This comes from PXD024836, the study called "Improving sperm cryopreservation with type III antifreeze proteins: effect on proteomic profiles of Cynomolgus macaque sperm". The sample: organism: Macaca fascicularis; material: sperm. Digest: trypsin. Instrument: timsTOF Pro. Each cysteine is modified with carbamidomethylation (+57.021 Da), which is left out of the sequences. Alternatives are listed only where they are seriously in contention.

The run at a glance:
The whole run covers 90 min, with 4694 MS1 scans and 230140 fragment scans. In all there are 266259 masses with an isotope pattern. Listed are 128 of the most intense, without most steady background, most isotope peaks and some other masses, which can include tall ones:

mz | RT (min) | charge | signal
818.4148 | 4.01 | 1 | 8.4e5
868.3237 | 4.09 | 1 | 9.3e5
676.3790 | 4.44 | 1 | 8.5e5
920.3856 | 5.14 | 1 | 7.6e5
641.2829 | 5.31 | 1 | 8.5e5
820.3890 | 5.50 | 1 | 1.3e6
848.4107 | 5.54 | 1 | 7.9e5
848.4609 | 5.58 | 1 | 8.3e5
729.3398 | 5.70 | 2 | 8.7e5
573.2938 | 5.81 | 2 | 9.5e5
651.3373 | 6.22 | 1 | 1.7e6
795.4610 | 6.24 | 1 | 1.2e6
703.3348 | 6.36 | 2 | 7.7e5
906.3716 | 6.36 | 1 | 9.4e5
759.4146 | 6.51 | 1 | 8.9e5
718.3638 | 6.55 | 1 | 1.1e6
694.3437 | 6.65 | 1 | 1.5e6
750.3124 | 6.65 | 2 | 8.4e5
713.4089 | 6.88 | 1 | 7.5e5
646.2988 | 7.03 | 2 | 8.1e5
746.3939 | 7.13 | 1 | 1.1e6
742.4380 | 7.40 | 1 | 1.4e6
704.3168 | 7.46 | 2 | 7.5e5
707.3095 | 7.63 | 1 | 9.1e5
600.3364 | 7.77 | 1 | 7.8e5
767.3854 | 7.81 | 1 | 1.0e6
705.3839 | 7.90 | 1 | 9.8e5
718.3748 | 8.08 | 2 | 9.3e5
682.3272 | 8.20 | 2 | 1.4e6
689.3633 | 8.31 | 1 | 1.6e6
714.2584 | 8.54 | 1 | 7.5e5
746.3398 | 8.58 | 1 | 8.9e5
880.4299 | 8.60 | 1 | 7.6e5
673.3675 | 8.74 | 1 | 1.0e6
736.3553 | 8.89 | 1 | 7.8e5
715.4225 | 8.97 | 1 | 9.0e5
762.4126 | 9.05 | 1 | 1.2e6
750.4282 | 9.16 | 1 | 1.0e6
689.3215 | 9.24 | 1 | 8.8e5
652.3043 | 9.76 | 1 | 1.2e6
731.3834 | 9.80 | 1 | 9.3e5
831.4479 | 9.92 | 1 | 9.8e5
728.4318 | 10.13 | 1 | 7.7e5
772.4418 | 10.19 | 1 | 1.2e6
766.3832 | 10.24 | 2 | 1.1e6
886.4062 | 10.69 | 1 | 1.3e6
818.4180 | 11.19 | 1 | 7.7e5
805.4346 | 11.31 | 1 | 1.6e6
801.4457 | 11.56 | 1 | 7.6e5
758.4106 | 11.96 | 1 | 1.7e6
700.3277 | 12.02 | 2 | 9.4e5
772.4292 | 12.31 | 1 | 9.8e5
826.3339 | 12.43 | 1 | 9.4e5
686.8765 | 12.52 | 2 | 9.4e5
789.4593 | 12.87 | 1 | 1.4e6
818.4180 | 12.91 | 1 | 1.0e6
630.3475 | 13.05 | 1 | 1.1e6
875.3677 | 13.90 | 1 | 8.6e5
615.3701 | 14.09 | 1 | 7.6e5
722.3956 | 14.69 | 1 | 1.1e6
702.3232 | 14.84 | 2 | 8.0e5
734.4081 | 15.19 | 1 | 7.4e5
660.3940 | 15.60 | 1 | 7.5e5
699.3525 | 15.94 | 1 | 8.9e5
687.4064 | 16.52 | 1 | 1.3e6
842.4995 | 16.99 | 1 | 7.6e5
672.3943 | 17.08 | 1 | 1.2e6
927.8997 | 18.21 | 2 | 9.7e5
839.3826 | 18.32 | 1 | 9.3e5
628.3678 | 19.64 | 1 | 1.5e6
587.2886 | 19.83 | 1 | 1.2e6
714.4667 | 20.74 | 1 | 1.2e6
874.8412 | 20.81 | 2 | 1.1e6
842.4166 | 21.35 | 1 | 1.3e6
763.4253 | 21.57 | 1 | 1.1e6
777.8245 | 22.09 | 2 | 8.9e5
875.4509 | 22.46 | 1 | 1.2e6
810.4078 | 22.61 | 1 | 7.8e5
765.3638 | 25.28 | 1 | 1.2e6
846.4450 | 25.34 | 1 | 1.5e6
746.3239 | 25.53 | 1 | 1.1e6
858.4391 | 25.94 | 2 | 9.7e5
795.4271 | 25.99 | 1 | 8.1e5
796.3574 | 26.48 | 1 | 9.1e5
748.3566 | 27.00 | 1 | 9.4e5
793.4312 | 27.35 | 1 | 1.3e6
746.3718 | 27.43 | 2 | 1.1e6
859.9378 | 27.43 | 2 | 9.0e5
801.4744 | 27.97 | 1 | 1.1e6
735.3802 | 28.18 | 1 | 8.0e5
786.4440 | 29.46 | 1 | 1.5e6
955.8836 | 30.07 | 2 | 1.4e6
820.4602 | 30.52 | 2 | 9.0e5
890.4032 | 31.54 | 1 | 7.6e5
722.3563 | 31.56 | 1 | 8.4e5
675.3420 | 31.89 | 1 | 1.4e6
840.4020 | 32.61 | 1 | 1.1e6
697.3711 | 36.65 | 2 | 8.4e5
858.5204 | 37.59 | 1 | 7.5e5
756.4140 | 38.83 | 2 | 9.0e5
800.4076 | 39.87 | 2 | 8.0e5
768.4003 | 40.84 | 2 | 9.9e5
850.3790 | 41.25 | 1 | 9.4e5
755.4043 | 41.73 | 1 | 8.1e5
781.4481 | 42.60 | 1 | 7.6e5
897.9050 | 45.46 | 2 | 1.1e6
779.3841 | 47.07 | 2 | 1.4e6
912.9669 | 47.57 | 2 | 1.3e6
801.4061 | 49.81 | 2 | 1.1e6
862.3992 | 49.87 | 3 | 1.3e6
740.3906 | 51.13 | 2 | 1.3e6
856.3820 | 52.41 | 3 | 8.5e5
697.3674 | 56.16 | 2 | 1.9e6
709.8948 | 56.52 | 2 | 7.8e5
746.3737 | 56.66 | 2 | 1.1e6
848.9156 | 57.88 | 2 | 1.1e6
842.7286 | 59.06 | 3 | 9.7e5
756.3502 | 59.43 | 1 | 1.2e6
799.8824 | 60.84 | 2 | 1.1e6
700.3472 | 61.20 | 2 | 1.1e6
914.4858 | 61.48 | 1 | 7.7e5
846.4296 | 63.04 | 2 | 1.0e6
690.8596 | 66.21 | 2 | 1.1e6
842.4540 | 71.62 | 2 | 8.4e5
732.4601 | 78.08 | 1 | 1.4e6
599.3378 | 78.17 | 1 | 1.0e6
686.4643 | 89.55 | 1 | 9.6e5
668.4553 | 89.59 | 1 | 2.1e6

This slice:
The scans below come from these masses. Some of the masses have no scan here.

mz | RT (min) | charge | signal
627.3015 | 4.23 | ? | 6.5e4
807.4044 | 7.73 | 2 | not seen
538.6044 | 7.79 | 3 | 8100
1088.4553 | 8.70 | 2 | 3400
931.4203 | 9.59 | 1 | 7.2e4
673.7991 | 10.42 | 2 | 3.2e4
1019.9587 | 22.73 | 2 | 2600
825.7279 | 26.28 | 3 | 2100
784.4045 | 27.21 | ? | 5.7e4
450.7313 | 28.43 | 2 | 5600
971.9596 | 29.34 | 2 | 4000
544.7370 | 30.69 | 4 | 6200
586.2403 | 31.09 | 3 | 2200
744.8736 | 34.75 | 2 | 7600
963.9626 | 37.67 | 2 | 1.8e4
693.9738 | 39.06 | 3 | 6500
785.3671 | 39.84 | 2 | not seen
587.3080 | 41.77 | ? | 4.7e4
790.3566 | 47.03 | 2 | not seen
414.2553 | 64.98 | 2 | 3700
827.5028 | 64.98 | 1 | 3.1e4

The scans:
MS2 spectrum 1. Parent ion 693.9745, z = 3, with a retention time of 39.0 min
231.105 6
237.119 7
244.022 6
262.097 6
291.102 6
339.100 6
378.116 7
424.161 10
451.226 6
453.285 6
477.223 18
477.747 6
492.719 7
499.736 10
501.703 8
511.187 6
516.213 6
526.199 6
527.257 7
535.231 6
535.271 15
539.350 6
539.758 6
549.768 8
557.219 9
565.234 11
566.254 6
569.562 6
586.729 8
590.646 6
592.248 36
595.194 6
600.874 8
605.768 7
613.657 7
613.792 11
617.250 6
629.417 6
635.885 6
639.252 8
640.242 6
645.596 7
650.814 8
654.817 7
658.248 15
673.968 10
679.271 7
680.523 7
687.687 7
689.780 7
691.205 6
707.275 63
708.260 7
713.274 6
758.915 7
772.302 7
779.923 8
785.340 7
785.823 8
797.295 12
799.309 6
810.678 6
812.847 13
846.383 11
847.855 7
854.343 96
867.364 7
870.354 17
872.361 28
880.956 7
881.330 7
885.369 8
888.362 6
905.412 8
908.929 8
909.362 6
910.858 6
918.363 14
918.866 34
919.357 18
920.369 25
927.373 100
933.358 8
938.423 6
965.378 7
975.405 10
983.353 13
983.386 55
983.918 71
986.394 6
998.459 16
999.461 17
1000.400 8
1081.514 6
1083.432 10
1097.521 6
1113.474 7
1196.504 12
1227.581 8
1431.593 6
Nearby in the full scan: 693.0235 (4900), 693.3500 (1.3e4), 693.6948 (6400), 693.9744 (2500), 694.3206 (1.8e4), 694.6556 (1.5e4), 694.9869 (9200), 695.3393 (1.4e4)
Peak annotations: 477.223 [y4], 592.248 [y5 +D], 707.275 [y6 +D], 854.343 [y7 +F], 983.386 [y8 +E], 1196.504 [y10 +NV], 812.847 [y14^2], 870.354 [y15^2 +N(deam)], 927.373 [y16^2 +N], 983.918 [y17^2 +L], 998.459 [b9], 499.736 [b9^2], 1097.521 [b10 +V], 613.792 [b11^2 +E], 965.378 [y8-18], 918.363 [y16-18^2], 918.866 [y16-17^2], 975.405 [y17-17^2], 999.461 [b9 M+1]
Plausible peptides:
- ILNN(deam)GHSFNVEFDDSQDK | high, 95%

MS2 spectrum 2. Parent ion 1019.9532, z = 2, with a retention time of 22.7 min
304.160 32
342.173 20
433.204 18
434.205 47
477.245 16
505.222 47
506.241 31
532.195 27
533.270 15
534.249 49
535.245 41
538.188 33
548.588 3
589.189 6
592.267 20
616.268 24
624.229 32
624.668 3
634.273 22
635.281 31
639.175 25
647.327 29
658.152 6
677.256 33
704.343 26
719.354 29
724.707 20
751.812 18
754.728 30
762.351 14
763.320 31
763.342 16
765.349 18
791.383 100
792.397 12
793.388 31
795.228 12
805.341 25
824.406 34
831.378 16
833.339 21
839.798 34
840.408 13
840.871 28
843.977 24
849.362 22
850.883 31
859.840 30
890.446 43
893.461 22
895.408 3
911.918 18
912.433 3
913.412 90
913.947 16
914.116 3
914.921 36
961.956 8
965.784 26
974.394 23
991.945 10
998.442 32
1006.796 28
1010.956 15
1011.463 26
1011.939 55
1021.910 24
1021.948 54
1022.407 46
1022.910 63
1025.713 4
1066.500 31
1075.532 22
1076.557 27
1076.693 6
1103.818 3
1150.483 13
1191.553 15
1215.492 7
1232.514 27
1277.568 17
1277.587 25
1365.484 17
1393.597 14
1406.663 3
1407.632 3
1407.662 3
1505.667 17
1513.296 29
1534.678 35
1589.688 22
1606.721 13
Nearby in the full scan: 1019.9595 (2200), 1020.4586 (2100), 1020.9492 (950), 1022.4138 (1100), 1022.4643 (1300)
Peak annotations: 304.160 [y2 +ER], 433.204 [y3 +E], 534.249 [y4 +T], 647.327 [y5 +L], 704.343 [y6 +G], 791.383 [y7 +S], 890.446 [y8 +V], 1075.532 [y10 +GQ], 1277.587 [y12 +SD], 1534.678 [y14 +EQ], 913.412 [y16^2 +QY], 342.173 [b3 +NVQ], 634.273 [b5 +YE], 762.351 [b6 +Q], 849.362 [b7 +S], 1505.667 [b14], 1606.721 [b15 +T], 840.871 [y15-17^2], 616.268 [b5-18], 831.378 [b7-18], 1589.688 [b15-17], 1010.956 [prec-18^2], 1011.463 [prec-17^2]
Plausible peptides:
- NVQYEQSDGQVSGLTEER | very high, 99%

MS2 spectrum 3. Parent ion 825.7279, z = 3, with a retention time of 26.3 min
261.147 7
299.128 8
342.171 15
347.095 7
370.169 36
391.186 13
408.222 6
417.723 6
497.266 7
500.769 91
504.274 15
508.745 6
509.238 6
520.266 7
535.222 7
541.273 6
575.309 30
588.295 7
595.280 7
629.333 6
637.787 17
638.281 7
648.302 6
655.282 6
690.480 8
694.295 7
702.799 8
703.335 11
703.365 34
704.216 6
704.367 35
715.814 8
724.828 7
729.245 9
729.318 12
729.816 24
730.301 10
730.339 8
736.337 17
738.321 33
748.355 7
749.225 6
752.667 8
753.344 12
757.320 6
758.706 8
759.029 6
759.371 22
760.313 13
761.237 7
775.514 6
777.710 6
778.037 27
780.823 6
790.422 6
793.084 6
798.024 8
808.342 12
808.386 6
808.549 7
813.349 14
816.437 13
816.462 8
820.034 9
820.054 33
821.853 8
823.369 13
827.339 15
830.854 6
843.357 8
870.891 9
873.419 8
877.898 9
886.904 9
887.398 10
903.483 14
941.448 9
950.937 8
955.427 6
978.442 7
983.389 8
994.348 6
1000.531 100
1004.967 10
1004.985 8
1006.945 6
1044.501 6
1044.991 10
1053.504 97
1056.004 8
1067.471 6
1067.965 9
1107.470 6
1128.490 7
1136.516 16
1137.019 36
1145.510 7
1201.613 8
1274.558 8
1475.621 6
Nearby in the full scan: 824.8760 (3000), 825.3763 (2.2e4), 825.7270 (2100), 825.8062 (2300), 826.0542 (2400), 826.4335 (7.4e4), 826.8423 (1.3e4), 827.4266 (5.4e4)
Peak annotations: 391.186 [y3 +ESR], 504.274 [y4 +L], 575.309 [y5 +A], 703.365 [y6 +Q], 816.462 [y7 +L], 903.483 [y8 +S], 1000.531 [y9 +P], 500.769 [y9^2], 1201.613 [y11 +SN], 730.339 [y13^2 +EE], 1004.985 [y19^2], 1053.504 [y20^2 +P], 758.706 [y22^3 +PA], 777.710 [y23^3 +G], 299.128 [b4], 370.169 [b5 +A], 595.280 [b8 +PGA], 508.745 [b12^2], 1145.510 [b13 +E], 1274.558 [b14 +E], 637.787 [b14^2], 1475.621 [b16 +SN], 738.321 [b16^2], 886.904 [b19^2 +PSL], 950.937 [b20^2 +Q], 1044.501 [y20-18^2], 1044.991 [y20-17^2], 1128.490 [b13-17], 729.318 [b16-18^2], 729.816 [b16-17^2], 821.853 [b18-17^2], 877.898 [b19-18^2], 342.171 [a5], 820.054 [prec-17^3], 497.266 [internal-PSLQA], 887.398 [b19^2 M+1]
Plausible peptides:
- SGGPAPGAGHVQEESNPSLQALESR | very high, 99%

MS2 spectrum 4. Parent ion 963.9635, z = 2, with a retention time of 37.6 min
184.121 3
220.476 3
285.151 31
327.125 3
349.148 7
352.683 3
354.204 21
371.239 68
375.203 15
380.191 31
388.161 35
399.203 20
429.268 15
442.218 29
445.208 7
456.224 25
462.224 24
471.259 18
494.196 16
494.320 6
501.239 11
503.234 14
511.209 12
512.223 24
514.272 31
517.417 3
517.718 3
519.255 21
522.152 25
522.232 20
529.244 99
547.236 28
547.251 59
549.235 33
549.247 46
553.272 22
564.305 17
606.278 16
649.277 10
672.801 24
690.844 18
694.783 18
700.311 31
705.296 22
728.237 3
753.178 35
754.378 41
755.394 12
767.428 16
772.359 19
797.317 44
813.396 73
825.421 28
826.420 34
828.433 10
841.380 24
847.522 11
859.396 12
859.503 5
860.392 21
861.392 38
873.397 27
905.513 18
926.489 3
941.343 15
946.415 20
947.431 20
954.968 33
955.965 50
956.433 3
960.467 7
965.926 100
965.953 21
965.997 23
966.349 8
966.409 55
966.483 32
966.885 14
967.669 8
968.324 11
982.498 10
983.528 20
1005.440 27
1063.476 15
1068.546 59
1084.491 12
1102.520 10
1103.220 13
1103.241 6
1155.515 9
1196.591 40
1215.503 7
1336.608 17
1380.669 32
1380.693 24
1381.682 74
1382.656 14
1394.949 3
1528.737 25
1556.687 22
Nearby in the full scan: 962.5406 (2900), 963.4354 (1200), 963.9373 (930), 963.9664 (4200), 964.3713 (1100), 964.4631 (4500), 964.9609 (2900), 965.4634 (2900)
Peak annotations: 371.239 [y3 +PVR], 754.378 [y6 +YGY], 825.421 [y7 +A], 1068.546 [y10 +SGV], 1196.591 [y12 +GA], 1380.693 [y14 +PS], 690.844 [y14^2], 813.396 [y17^2 +TGS], 547.251 [b6], 859.396 [b10], 946.415 [b11 +S], 1102.520 [b13 +GV], 1336.608 [b15 +AY], 1556.687 [b17 +GY], 442.218 [b5-18], 529.244 [b6-18], 841.380 [b10-18], 1084.491 [b13-18], 519.255 [a6], 954.968 [prec-18^2]
Plausible peptides:
- LGMTGSPSGASGVAYGYPVR | high, 90%

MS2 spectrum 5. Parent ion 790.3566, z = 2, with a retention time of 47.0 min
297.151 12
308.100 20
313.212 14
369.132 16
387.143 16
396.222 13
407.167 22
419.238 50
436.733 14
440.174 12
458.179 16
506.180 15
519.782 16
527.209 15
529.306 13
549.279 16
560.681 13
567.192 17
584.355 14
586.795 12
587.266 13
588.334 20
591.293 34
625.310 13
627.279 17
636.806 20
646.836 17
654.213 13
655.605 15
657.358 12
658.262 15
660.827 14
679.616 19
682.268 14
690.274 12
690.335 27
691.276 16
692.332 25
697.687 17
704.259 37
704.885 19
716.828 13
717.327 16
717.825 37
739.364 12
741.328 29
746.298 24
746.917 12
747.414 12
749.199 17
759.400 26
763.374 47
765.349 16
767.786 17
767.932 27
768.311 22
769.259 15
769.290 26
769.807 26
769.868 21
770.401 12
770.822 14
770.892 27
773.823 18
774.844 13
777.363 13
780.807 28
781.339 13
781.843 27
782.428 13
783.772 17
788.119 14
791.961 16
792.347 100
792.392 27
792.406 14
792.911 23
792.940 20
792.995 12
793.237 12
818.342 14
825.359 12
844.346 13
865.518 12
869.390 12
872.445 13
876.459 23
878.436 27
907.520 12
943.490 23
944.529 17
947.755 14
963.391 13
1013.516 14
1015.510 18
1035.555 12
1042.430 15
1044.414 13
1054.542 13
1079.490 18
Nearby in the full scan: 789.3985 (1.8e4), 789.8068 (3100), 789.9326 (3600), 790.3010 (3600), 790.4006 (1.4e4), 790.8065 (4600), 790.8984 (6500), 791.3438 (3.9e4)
Peak annotations: 419.238 [y3 +MLR], 591.293 [y5 +GD], 692.332 [y6 +T], 763.374 [y7 +A], 876.459 [y8 +L], 1013.516 [y9 +H], 587.266 [y10^2 +C], 636.806 [y11^2 +V], 716.828 [y12^2 +C], 308.100 [b2 +FC], 407.167 [b3 +V], 567.192 [b4 +C], 704.259 [b5 +H], 781.339 [prec-18^2], 781.843 [prec-17^2], 717.327 [y12^2 M+1]
Plausible peptides:
- FCVCHLATGDMLR | very high, 99%

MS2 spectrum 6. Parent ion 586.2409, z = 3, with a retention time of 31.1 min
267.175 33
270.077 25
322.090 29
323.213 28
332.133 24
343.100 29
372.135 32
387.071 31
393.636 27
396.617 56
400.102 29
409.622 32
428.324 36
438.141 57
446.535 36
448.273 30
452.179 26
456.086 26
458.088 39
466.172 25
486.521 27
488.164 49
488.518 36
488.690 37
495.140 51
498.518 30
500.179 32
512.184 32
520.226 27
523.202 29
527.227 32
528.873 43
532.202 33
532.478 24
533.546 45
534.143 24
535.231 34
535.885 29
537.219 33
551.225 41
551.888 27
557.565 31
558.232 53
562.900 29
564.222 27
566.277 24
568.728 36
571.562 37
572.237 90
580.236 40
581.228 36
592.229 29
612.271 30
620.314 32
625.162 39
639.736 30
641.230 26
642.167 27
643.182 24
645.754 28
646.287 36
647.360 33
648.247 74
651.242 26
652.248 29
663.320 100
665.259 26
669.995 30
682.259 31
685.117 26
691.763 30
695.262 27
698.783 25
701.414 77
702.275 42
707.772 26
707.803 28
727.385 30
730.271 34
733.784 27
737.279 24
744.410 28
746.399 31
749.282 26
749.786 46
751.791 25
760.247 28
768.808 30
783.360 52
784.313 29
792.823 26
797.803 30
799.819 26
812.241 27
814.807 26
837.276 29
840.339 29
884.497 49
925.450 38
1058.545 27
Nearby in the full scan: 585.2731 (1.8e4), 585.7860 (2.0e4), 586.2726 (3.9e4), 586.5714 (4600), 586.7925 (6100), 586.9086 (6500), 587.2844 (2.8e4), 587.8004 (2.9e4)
Peak annotations: none
Plausible peptides: no confident match

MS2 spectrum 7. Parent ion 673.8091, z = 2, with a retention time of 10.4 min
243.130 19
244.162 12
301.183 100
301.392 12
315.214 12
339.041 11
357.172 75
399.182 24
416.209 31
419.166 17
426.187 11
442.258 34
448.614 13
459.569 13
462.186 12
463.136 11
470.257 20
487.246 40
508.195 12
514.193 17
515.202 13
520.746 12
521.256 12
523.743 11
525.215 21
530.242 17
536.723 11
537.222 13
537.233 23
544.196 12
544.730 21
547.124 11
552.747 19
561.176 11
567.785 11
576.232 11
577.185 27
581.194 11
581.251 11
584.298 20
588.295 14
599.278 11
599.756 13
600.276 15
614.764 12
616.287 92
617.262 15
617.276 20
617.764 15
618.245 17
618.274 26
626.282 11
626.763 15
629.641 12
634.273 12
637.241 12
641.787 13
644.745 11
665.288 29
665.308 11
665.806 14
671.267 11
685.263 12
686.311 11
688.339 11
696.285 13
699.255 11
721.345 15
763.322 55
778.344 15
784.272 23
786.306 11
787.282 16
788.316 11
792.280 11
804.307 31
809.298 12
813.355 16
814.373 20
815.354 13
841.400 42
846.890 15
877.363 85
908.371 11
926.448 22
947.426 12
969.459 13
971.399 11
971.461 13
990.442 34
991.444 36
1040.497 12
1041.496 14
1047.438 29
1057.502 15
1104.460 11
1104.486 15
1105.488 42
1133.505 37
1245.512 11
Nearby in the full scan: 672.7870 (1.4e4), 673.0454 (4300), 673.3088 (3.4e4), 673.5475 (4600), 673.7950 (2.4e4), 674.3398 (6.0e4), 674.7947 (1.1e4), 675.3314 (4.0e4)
Peak annotations: 301.183 [y3 +PGK], 416.209 [y4 +D], 487.246 [y5 +A], 616.287 [y6 +E], 763.322 [y7 +M(ox)], 877.363 [y8 +N], 990.442 [y9 +L], 1104.486 [y10 +N], 552.747 [y10^2], 617.262 [y11^2 +E], 243.130 [b2 +IE], 357.172 [b3 +N], 470.257 [b4 +L], 584.298 [b5 +N], 399.182 [y4-17], 926.448 [y9-64], 520.746 [y10-64^2], 442.258 [a4], 617.764 [y11^2 M+1], 991.444 [y9 M+1]
Plausible peptides:
- IENLNM(ox)EADPGK | very high, 99%

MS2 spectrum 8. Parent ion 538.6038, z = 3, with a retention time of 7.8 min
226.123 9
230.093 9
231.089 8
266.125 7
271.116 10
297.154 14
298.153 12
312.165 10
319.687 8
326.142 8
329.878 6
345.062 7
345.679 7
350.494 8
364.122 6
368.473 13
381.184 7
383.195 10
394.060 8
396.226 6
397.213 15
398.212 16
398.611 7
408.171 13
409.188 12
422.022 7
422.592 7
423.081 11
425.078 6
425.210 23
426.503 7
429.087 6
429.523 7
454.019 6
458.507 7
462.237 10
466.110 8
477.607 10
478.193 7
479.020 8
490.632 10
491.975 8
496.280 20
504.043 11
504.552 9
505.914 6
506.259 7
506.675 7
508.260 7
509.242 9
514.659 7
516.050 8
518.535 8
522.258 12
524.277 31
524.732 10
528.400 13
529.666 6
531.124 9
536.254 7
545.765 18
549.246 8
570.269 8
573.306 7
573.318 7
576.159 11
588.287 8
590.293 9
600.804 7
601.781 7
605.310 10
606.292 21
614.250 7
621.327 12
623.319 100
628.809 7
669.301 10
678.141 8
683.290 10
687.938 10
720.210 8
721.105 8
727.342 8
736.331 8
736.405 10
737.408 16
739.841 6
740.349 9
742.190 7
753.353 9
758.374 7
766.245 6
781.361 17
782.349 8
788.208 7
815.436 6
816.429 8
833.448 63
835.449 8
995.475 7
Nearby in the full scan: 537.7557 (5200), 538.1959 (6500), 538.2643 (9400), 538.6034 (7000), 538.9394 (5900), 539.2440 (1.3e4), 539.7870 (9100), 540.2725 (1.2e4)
Peak annotations: 398.212 [y3 +HNK], 623.319 [y5 +PQ], 312.165 [y5^2], 736.405 [y6 +L], 833.448 [y7 +P], 545.765 [y9^2 +PC], 396.226 [b5], 524.277 [b6 +Q], 621.327 [b7 +P], 781.361 [b8 +C], 381.184 [y3-17], 508.260 [y4-18], 509.242 [y4-17], 606.292 [y5-17], 816.429 [y7-17], 506.259 [b6-18], 496.280 [a6], 297.154 [internal-AQP], 425.210 [internal-PAGAQ], 573.306 [internal-PLPQH]
Plausible peptides:
- VPAGAQPCPLPQHNK | very high, 99%

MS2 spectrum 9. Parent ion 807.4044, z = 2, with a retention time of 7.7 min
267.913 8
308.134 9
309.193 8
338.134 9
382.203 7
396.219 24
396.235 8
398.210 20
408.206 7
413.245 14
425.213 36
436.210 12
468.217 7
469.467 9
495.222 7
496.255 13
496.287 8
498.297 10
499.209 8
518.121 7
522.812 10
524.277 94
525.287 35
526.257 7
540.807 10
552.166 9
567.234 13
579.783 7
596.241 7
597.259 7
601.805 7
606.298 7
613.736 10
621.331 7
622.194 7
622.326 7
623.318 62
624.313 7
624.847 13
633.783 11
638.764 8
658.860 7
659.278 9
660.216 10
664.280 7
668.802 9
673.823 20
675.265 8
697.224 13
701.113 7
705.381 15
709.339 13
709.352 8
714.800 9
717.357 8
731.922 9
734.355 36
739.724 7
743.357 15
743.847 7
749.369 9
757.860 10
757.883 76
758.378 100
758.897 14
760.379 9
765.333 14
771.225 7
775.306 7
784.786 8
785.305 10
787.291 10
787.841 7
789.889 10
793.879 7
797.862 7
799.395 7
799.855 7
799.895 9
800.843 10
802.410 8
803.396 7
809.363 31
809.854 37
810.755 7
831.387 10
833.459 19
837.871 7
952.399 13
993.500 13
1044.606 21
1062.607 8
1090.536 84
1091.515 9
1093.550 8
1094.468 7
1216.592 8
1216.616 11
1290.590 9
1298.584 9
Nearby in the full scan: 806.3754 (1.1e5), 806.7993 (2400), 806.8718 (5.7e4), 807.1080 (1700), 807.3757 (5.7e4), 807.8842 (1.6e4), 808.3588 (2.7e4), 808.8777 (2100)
Same neutral mass as scan 8, in a different charge state and at about the same time. Shared peaks include that scan's b5, b6, b7, y3, y5 and y7.
Peak annotations: 398.210 [y3 +HNK], 623.318 [y5 +PQ], 833.459 [y7 +PL], 993.500 [y8 +C], 1090.536 [y9 +P], 673.823 [y12^2 +GAQ], 709.352 [y13^2 +A], 757.883 [y14^2 +P], 396.219 [b5], 524.277 [b6 +Q], 621.331 [b7 +P], 1216.616 [b12], 734.355 [b14^2 +HN], 606.298 [y5-17], 749.369 [y14-17^2], 496.287 [a6], 425.213 [internal-PAGAQ], 758.378 [y14^2 M+1]
Plausible peptides:
- VPAGAQPCPLPQHNK | very high, 99%

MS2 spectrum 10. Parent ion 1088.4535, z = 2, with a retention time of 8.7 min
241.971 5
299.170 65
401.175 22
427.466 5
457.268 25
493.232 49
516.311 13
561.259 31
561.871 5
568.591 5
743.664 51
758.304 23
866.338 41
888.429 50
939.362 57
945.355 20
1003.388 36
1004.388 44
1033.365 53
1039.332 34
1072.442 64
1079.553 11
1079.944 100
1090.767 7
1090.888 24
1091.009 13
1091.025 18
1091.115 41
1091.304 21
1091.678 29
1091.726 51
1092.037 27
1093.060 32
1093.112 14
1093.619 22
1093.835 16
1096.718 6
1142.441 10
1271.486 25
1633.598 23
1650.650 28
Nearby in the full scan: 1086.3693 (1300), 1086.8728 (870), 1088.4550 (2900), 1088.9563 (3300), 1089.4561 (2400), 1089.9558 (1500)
Peak annotations: 866.338 [y7], 1003.388 [y8 +H], 1650.650 [y13], 299.170 [b3 +IGQ], 1633.598 [y13-17], 1079.944 [prec-17^2], 1004.388 [y8 M+1]
Plausible peptides:
- IGQVQSYMEHHCNNSTDR | low, 60%

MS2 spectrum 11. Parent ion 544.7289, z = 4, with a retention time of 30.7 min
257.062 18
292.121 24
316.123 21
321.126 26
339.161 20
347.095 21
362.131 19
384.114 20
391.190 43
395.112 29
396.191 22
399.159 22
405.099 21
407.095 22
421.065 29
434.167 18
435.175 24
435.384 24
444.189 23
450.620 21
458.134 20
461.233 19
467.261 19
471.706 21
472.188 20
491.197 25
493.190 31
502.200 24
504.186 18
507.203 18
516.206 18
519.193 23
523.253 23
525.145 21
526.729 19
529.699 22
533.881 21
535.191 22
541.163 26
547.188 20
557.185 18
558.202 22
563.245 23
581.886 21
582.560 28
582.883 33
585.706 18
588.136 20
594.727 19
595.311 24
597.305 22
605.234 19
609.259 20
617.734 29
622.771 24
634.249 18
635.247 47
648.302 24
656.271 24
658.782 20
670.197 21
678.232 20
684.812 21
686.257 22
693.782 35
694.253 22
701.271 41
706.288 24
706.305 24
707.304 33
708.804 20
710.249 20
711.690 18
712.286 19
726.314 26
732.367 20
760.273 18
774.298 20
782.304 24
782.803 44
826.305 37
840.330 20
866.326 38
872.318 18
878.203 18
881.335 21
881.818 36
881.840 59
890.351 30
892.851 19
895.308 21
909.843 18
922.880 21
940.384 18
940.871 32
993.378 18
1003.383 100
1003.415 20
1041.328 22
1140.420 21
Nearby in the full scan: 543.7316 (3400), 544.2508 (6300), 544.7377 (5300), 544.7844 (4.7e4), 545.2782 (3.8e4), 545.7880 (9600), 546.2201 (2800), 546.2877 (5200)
Peak annotations: 391.190 [y3 +TDR], 706.305 [y6 +NNS], 866.326 [y7 +C], 1003.383 [y8 +H], 502.200 [y8^2], 635.247 [y10^2 +EH], 782.304 [y12^2 +YM], 1003.415 [y16^2], 493.190 [y8-18^2], 881.335 [y14-17^2], 595.311 [b6-18], 782.803 [y12^2 M+1]
Plausible peptides:
- IGQVQSYMEHHCNNSTDR | moderate, 80%

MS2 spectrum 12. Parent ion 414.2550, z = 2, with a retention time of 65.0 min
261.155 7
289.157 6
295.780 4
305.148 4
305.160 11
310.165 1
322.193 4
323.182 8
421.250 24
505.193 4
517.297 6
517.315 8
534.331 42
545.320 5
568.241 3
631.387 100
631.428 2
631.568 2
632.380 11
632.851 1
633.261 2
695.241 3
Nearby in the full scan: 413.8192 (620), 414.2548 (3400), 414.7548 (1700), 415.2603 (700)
Peak annotations: 322.193 [y2 +FR], 421.250 [y3 +V], 534.331 [y4 +I], 631.387 [y5 +P], 305.160 [y2-17], 517.315 [y4-17]
Plausible peptides:
- PVPIVFR | high, 95%

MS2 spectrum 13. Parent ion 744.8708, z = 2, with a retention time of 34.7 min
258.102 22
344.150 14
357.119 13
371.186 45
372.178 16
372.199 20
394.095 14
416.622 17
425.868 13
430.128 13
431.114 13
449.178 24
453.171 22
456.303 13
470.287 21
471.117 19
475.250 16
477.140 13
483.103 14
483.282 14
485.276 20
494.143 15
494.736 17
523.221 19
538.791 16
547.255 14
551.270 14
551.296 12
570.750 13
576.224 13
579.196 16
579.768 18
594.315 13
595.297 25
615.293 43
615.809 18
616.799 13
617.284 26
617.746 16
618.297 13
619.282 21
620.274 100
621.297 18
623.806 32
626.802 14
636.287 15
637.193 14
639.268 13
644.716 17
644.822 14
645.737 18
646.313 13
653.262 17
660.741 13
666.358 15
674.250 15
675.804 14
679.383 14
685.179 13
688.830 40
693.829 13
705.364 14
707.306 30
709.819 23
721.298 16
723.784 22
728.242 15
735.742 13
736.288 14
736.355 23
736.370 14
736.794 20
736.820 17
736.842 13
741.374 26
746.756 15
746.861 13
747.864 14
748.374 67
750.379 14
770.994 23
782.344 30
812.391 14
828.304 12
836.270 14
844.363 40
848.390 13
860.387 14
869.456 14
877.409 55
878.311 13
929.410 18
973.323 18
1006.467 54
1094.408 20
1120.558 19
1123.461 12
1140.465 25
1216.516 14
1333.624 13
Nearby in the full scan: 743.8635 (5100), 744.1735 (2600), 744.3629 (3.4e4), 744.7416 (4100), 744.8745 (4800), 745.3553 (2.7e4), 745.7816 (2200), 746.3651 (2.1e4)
Peak annotations: 523.221 [y4], 620.274 [y5 +P], 748.374 [y6 +K], 877.409 [y7 +E], 623.806 [y10^2 +QLQ], 371.186 [b3 +LEQ], 741.374 [b6 +LQE], 869.456 [b7 +K], 860.387 [y7-17], 551.270 [y9-17^2], 615.293 [y10-17^2], 594.315 [b5-18], 595.297 [b5-17], 475.250 [b8-17^2], 736.370 [prec-17^2]
Plausible peptides:
- LEQLQEKPCSTR | very high, 99%

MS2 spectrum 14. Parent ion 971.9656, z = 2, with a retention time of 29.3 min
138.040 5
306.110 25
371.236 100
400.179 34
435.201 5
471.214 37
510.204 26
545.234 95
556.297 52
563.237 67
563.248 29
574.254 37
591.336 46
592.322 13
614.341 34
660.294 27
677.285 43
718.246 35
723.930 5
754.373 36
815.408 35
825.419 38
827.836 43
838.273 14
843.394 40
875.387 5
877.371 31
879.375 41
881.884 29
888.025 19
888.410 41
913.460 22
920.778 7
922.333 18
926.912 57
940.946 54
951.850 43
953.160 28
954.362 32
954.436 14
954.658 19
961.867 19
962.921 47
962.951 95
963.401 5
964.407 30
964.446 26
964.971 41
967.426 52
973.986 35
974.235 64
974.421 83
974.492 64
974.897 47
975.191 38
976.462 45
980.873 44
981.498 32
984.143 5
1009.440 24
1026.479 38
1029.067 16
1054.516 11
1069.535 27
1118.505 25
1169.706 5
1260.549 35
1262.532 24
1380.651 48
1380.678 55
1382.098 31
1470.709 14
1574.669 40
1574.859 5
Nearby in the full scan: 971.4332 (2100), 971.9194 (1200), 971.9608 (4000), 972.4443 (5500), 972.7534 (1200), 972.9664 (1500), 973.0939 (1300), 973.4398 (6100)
Compared with scan 4, the neutral mass is about 16.00 Da heavier. Shared peaks include that scan's y3, y6, y7 and y14. Moved by the same mass: that scan's b6 to 563.248, b10 to 875.387, b13 to 1118.505.
Peak annotations: 371.236 [y3 +PVR], 754.373 [y6 +YGY], 825.419 [y7 +A], 981.498 [y9 +GV], 1380.678 [y14], 563.248 [b6], 660.294 [b7 +P], 875.387 [b10 +SGA], 1118.505 [b13 +SGV], 545.234 [b6-18], 962.951 [prec-18^2], 306.110 [internal-GM(ox)T], 400.179 [internal-PSGAS]
Plausible peptides:
- LGM(ox)TGSPSGASGVAYGYPVR | high, 90%

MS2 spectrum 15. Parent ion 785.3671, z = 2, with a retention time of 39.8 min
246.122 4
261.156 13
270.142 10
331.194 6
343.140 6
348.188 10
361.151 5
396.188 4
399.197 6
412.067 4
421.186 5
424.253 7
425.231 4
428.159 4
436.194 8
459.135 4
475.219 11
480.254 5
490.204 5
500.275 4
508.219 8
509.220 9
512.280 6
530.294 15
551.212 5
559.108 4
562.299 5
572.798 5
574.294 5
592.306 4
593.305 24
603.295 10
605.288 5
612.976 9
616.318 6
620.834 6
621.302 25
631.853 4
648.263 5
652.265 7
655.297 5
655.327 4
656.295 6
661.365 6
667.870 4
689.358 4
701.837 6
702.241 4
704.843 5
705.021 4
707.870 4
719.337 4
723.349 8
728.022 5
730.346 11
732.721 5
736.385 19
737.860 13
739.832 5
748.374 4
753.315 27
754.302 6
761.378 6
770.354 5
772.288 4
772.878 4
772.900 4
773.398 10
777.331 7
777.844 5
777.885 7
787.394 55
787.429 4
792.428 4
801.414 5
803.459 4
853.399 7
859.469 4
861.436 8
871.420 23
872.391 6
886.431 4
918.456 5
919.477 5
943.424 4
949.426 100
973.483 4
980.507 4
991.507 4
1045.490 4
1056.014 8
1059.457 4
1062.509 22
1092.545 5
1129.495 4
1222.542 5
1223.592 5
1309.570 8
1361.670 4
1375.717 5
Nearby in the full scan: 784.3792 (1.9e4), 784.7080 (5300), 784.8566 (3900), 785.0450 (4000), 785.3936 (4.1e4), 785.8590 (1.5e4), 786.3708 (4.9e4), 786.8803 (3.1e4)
Peak annotations: 436.194 [y3 +TCR], 551.212 [y4 +D], 652.265 [y5 +T], 753.315 [y6 +T], 949.426 [y8 +PV], 475.219 [y8^2], 1062.509 [y9 +L], 1222.542 [y10 +C], 1309.570 [y11 +S], 655.297 [y11^2], 261.156 [b2 +FL], 348.188 [b3 +S], 508.219 [b4 +C], 621.302 [b5 +L], 918.456 [b8 +PVT], 1045.490 [y9-17], 490.204 [b4-18], 603.295 [b5-18], 593.305 [a5], 343.140 [internal-LSC-18], 361.151 [internal-LSC]
Plausible peptides:
- FLSCLPVTTDTCR | very high, 99%

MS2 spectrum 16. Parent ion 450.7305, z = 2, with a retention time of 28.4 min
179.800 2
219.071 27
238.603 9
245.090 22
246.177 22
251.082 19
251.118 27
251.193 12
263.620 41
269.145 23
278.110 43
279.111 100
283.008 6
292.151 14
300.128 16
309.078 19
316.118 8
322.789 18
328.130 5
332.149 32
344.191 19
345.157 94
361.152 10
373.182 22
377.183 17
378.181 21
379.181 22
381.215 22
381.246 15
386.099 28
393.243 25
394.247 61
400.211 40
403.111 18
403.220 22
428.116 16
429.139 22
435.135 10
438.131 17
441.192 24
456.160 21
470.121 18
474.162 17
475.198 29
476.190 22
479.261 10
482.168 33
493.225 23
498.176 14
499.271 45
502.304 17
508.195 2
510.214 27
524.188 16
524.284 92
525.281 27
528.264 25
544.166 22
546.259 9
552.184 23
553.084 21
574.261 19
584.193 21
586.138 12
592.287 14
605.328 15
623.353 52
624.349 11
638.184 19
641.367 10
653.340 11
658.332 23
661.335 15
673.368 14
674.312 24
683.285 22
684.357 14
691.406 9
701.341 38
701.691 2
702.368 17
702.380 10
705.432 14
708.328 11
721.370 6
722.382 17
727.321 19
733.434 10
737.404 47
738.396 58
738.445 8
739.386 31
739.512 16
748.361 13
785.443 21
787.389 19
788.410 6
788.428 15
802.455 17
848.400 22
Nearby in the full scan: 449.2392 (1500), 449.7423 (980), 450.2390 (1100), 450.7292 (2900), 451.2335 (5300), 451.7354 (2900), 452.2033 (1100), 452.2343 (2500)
Peak annotations: 246.177 [y2 +VK], 393.243 [y3 +F], 524.284 [y4 +M], 623.353 [y5 +V], 737.404 [y6 +N], 278.110 [b2 +YN], 377.183 [b3 +V]
Plausible peptides:
- YNVMFVK | moderate, 70%

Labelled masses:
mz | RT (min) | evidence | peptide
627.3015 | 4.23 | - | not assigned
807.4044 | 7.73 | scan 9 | VPAGAQPCPLPQHNK
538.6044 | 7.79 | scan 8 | VPAGAQPCPLPQHNK
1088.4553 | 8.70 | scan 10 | IGQVQSYMEHHCNNSTDR (uncertain)
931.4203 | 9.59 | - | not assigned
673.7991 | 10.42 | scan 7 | IENLNM(ox)EADPGK
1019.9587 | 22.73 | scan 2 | NVQYEQSDGQVSGLTEER
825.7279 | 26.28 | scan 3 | SGGPAPGAGHVQEESNPSLQALESR
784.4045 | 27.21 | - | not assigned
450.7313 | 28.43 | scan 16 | YNVMFVK (uncertain)
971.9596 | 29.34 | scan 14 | LGM(ox)TGSPSGASGVAYGYPVR
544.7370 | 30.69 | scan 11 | IGQVQSYMEHHCNNSTDR (uncertain)
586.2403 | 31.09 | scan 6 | not assigned
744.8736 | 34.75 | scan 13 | LEQLQEKPCSTR
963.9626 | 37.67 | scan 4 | LGMTGSPSGASGVAYGYPVR
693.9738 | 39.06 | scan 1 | ILNN(deam)GHSFNVEFDDSQDK
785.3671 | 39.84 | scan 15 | FLSCLPVTTDTCR
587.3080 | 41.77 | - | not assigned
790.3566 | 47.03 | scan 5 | FCVCHLATGDMLR
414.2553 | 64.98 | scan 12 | PVPIVFR
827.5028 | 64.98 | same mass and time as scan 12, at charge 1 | PVPIVFR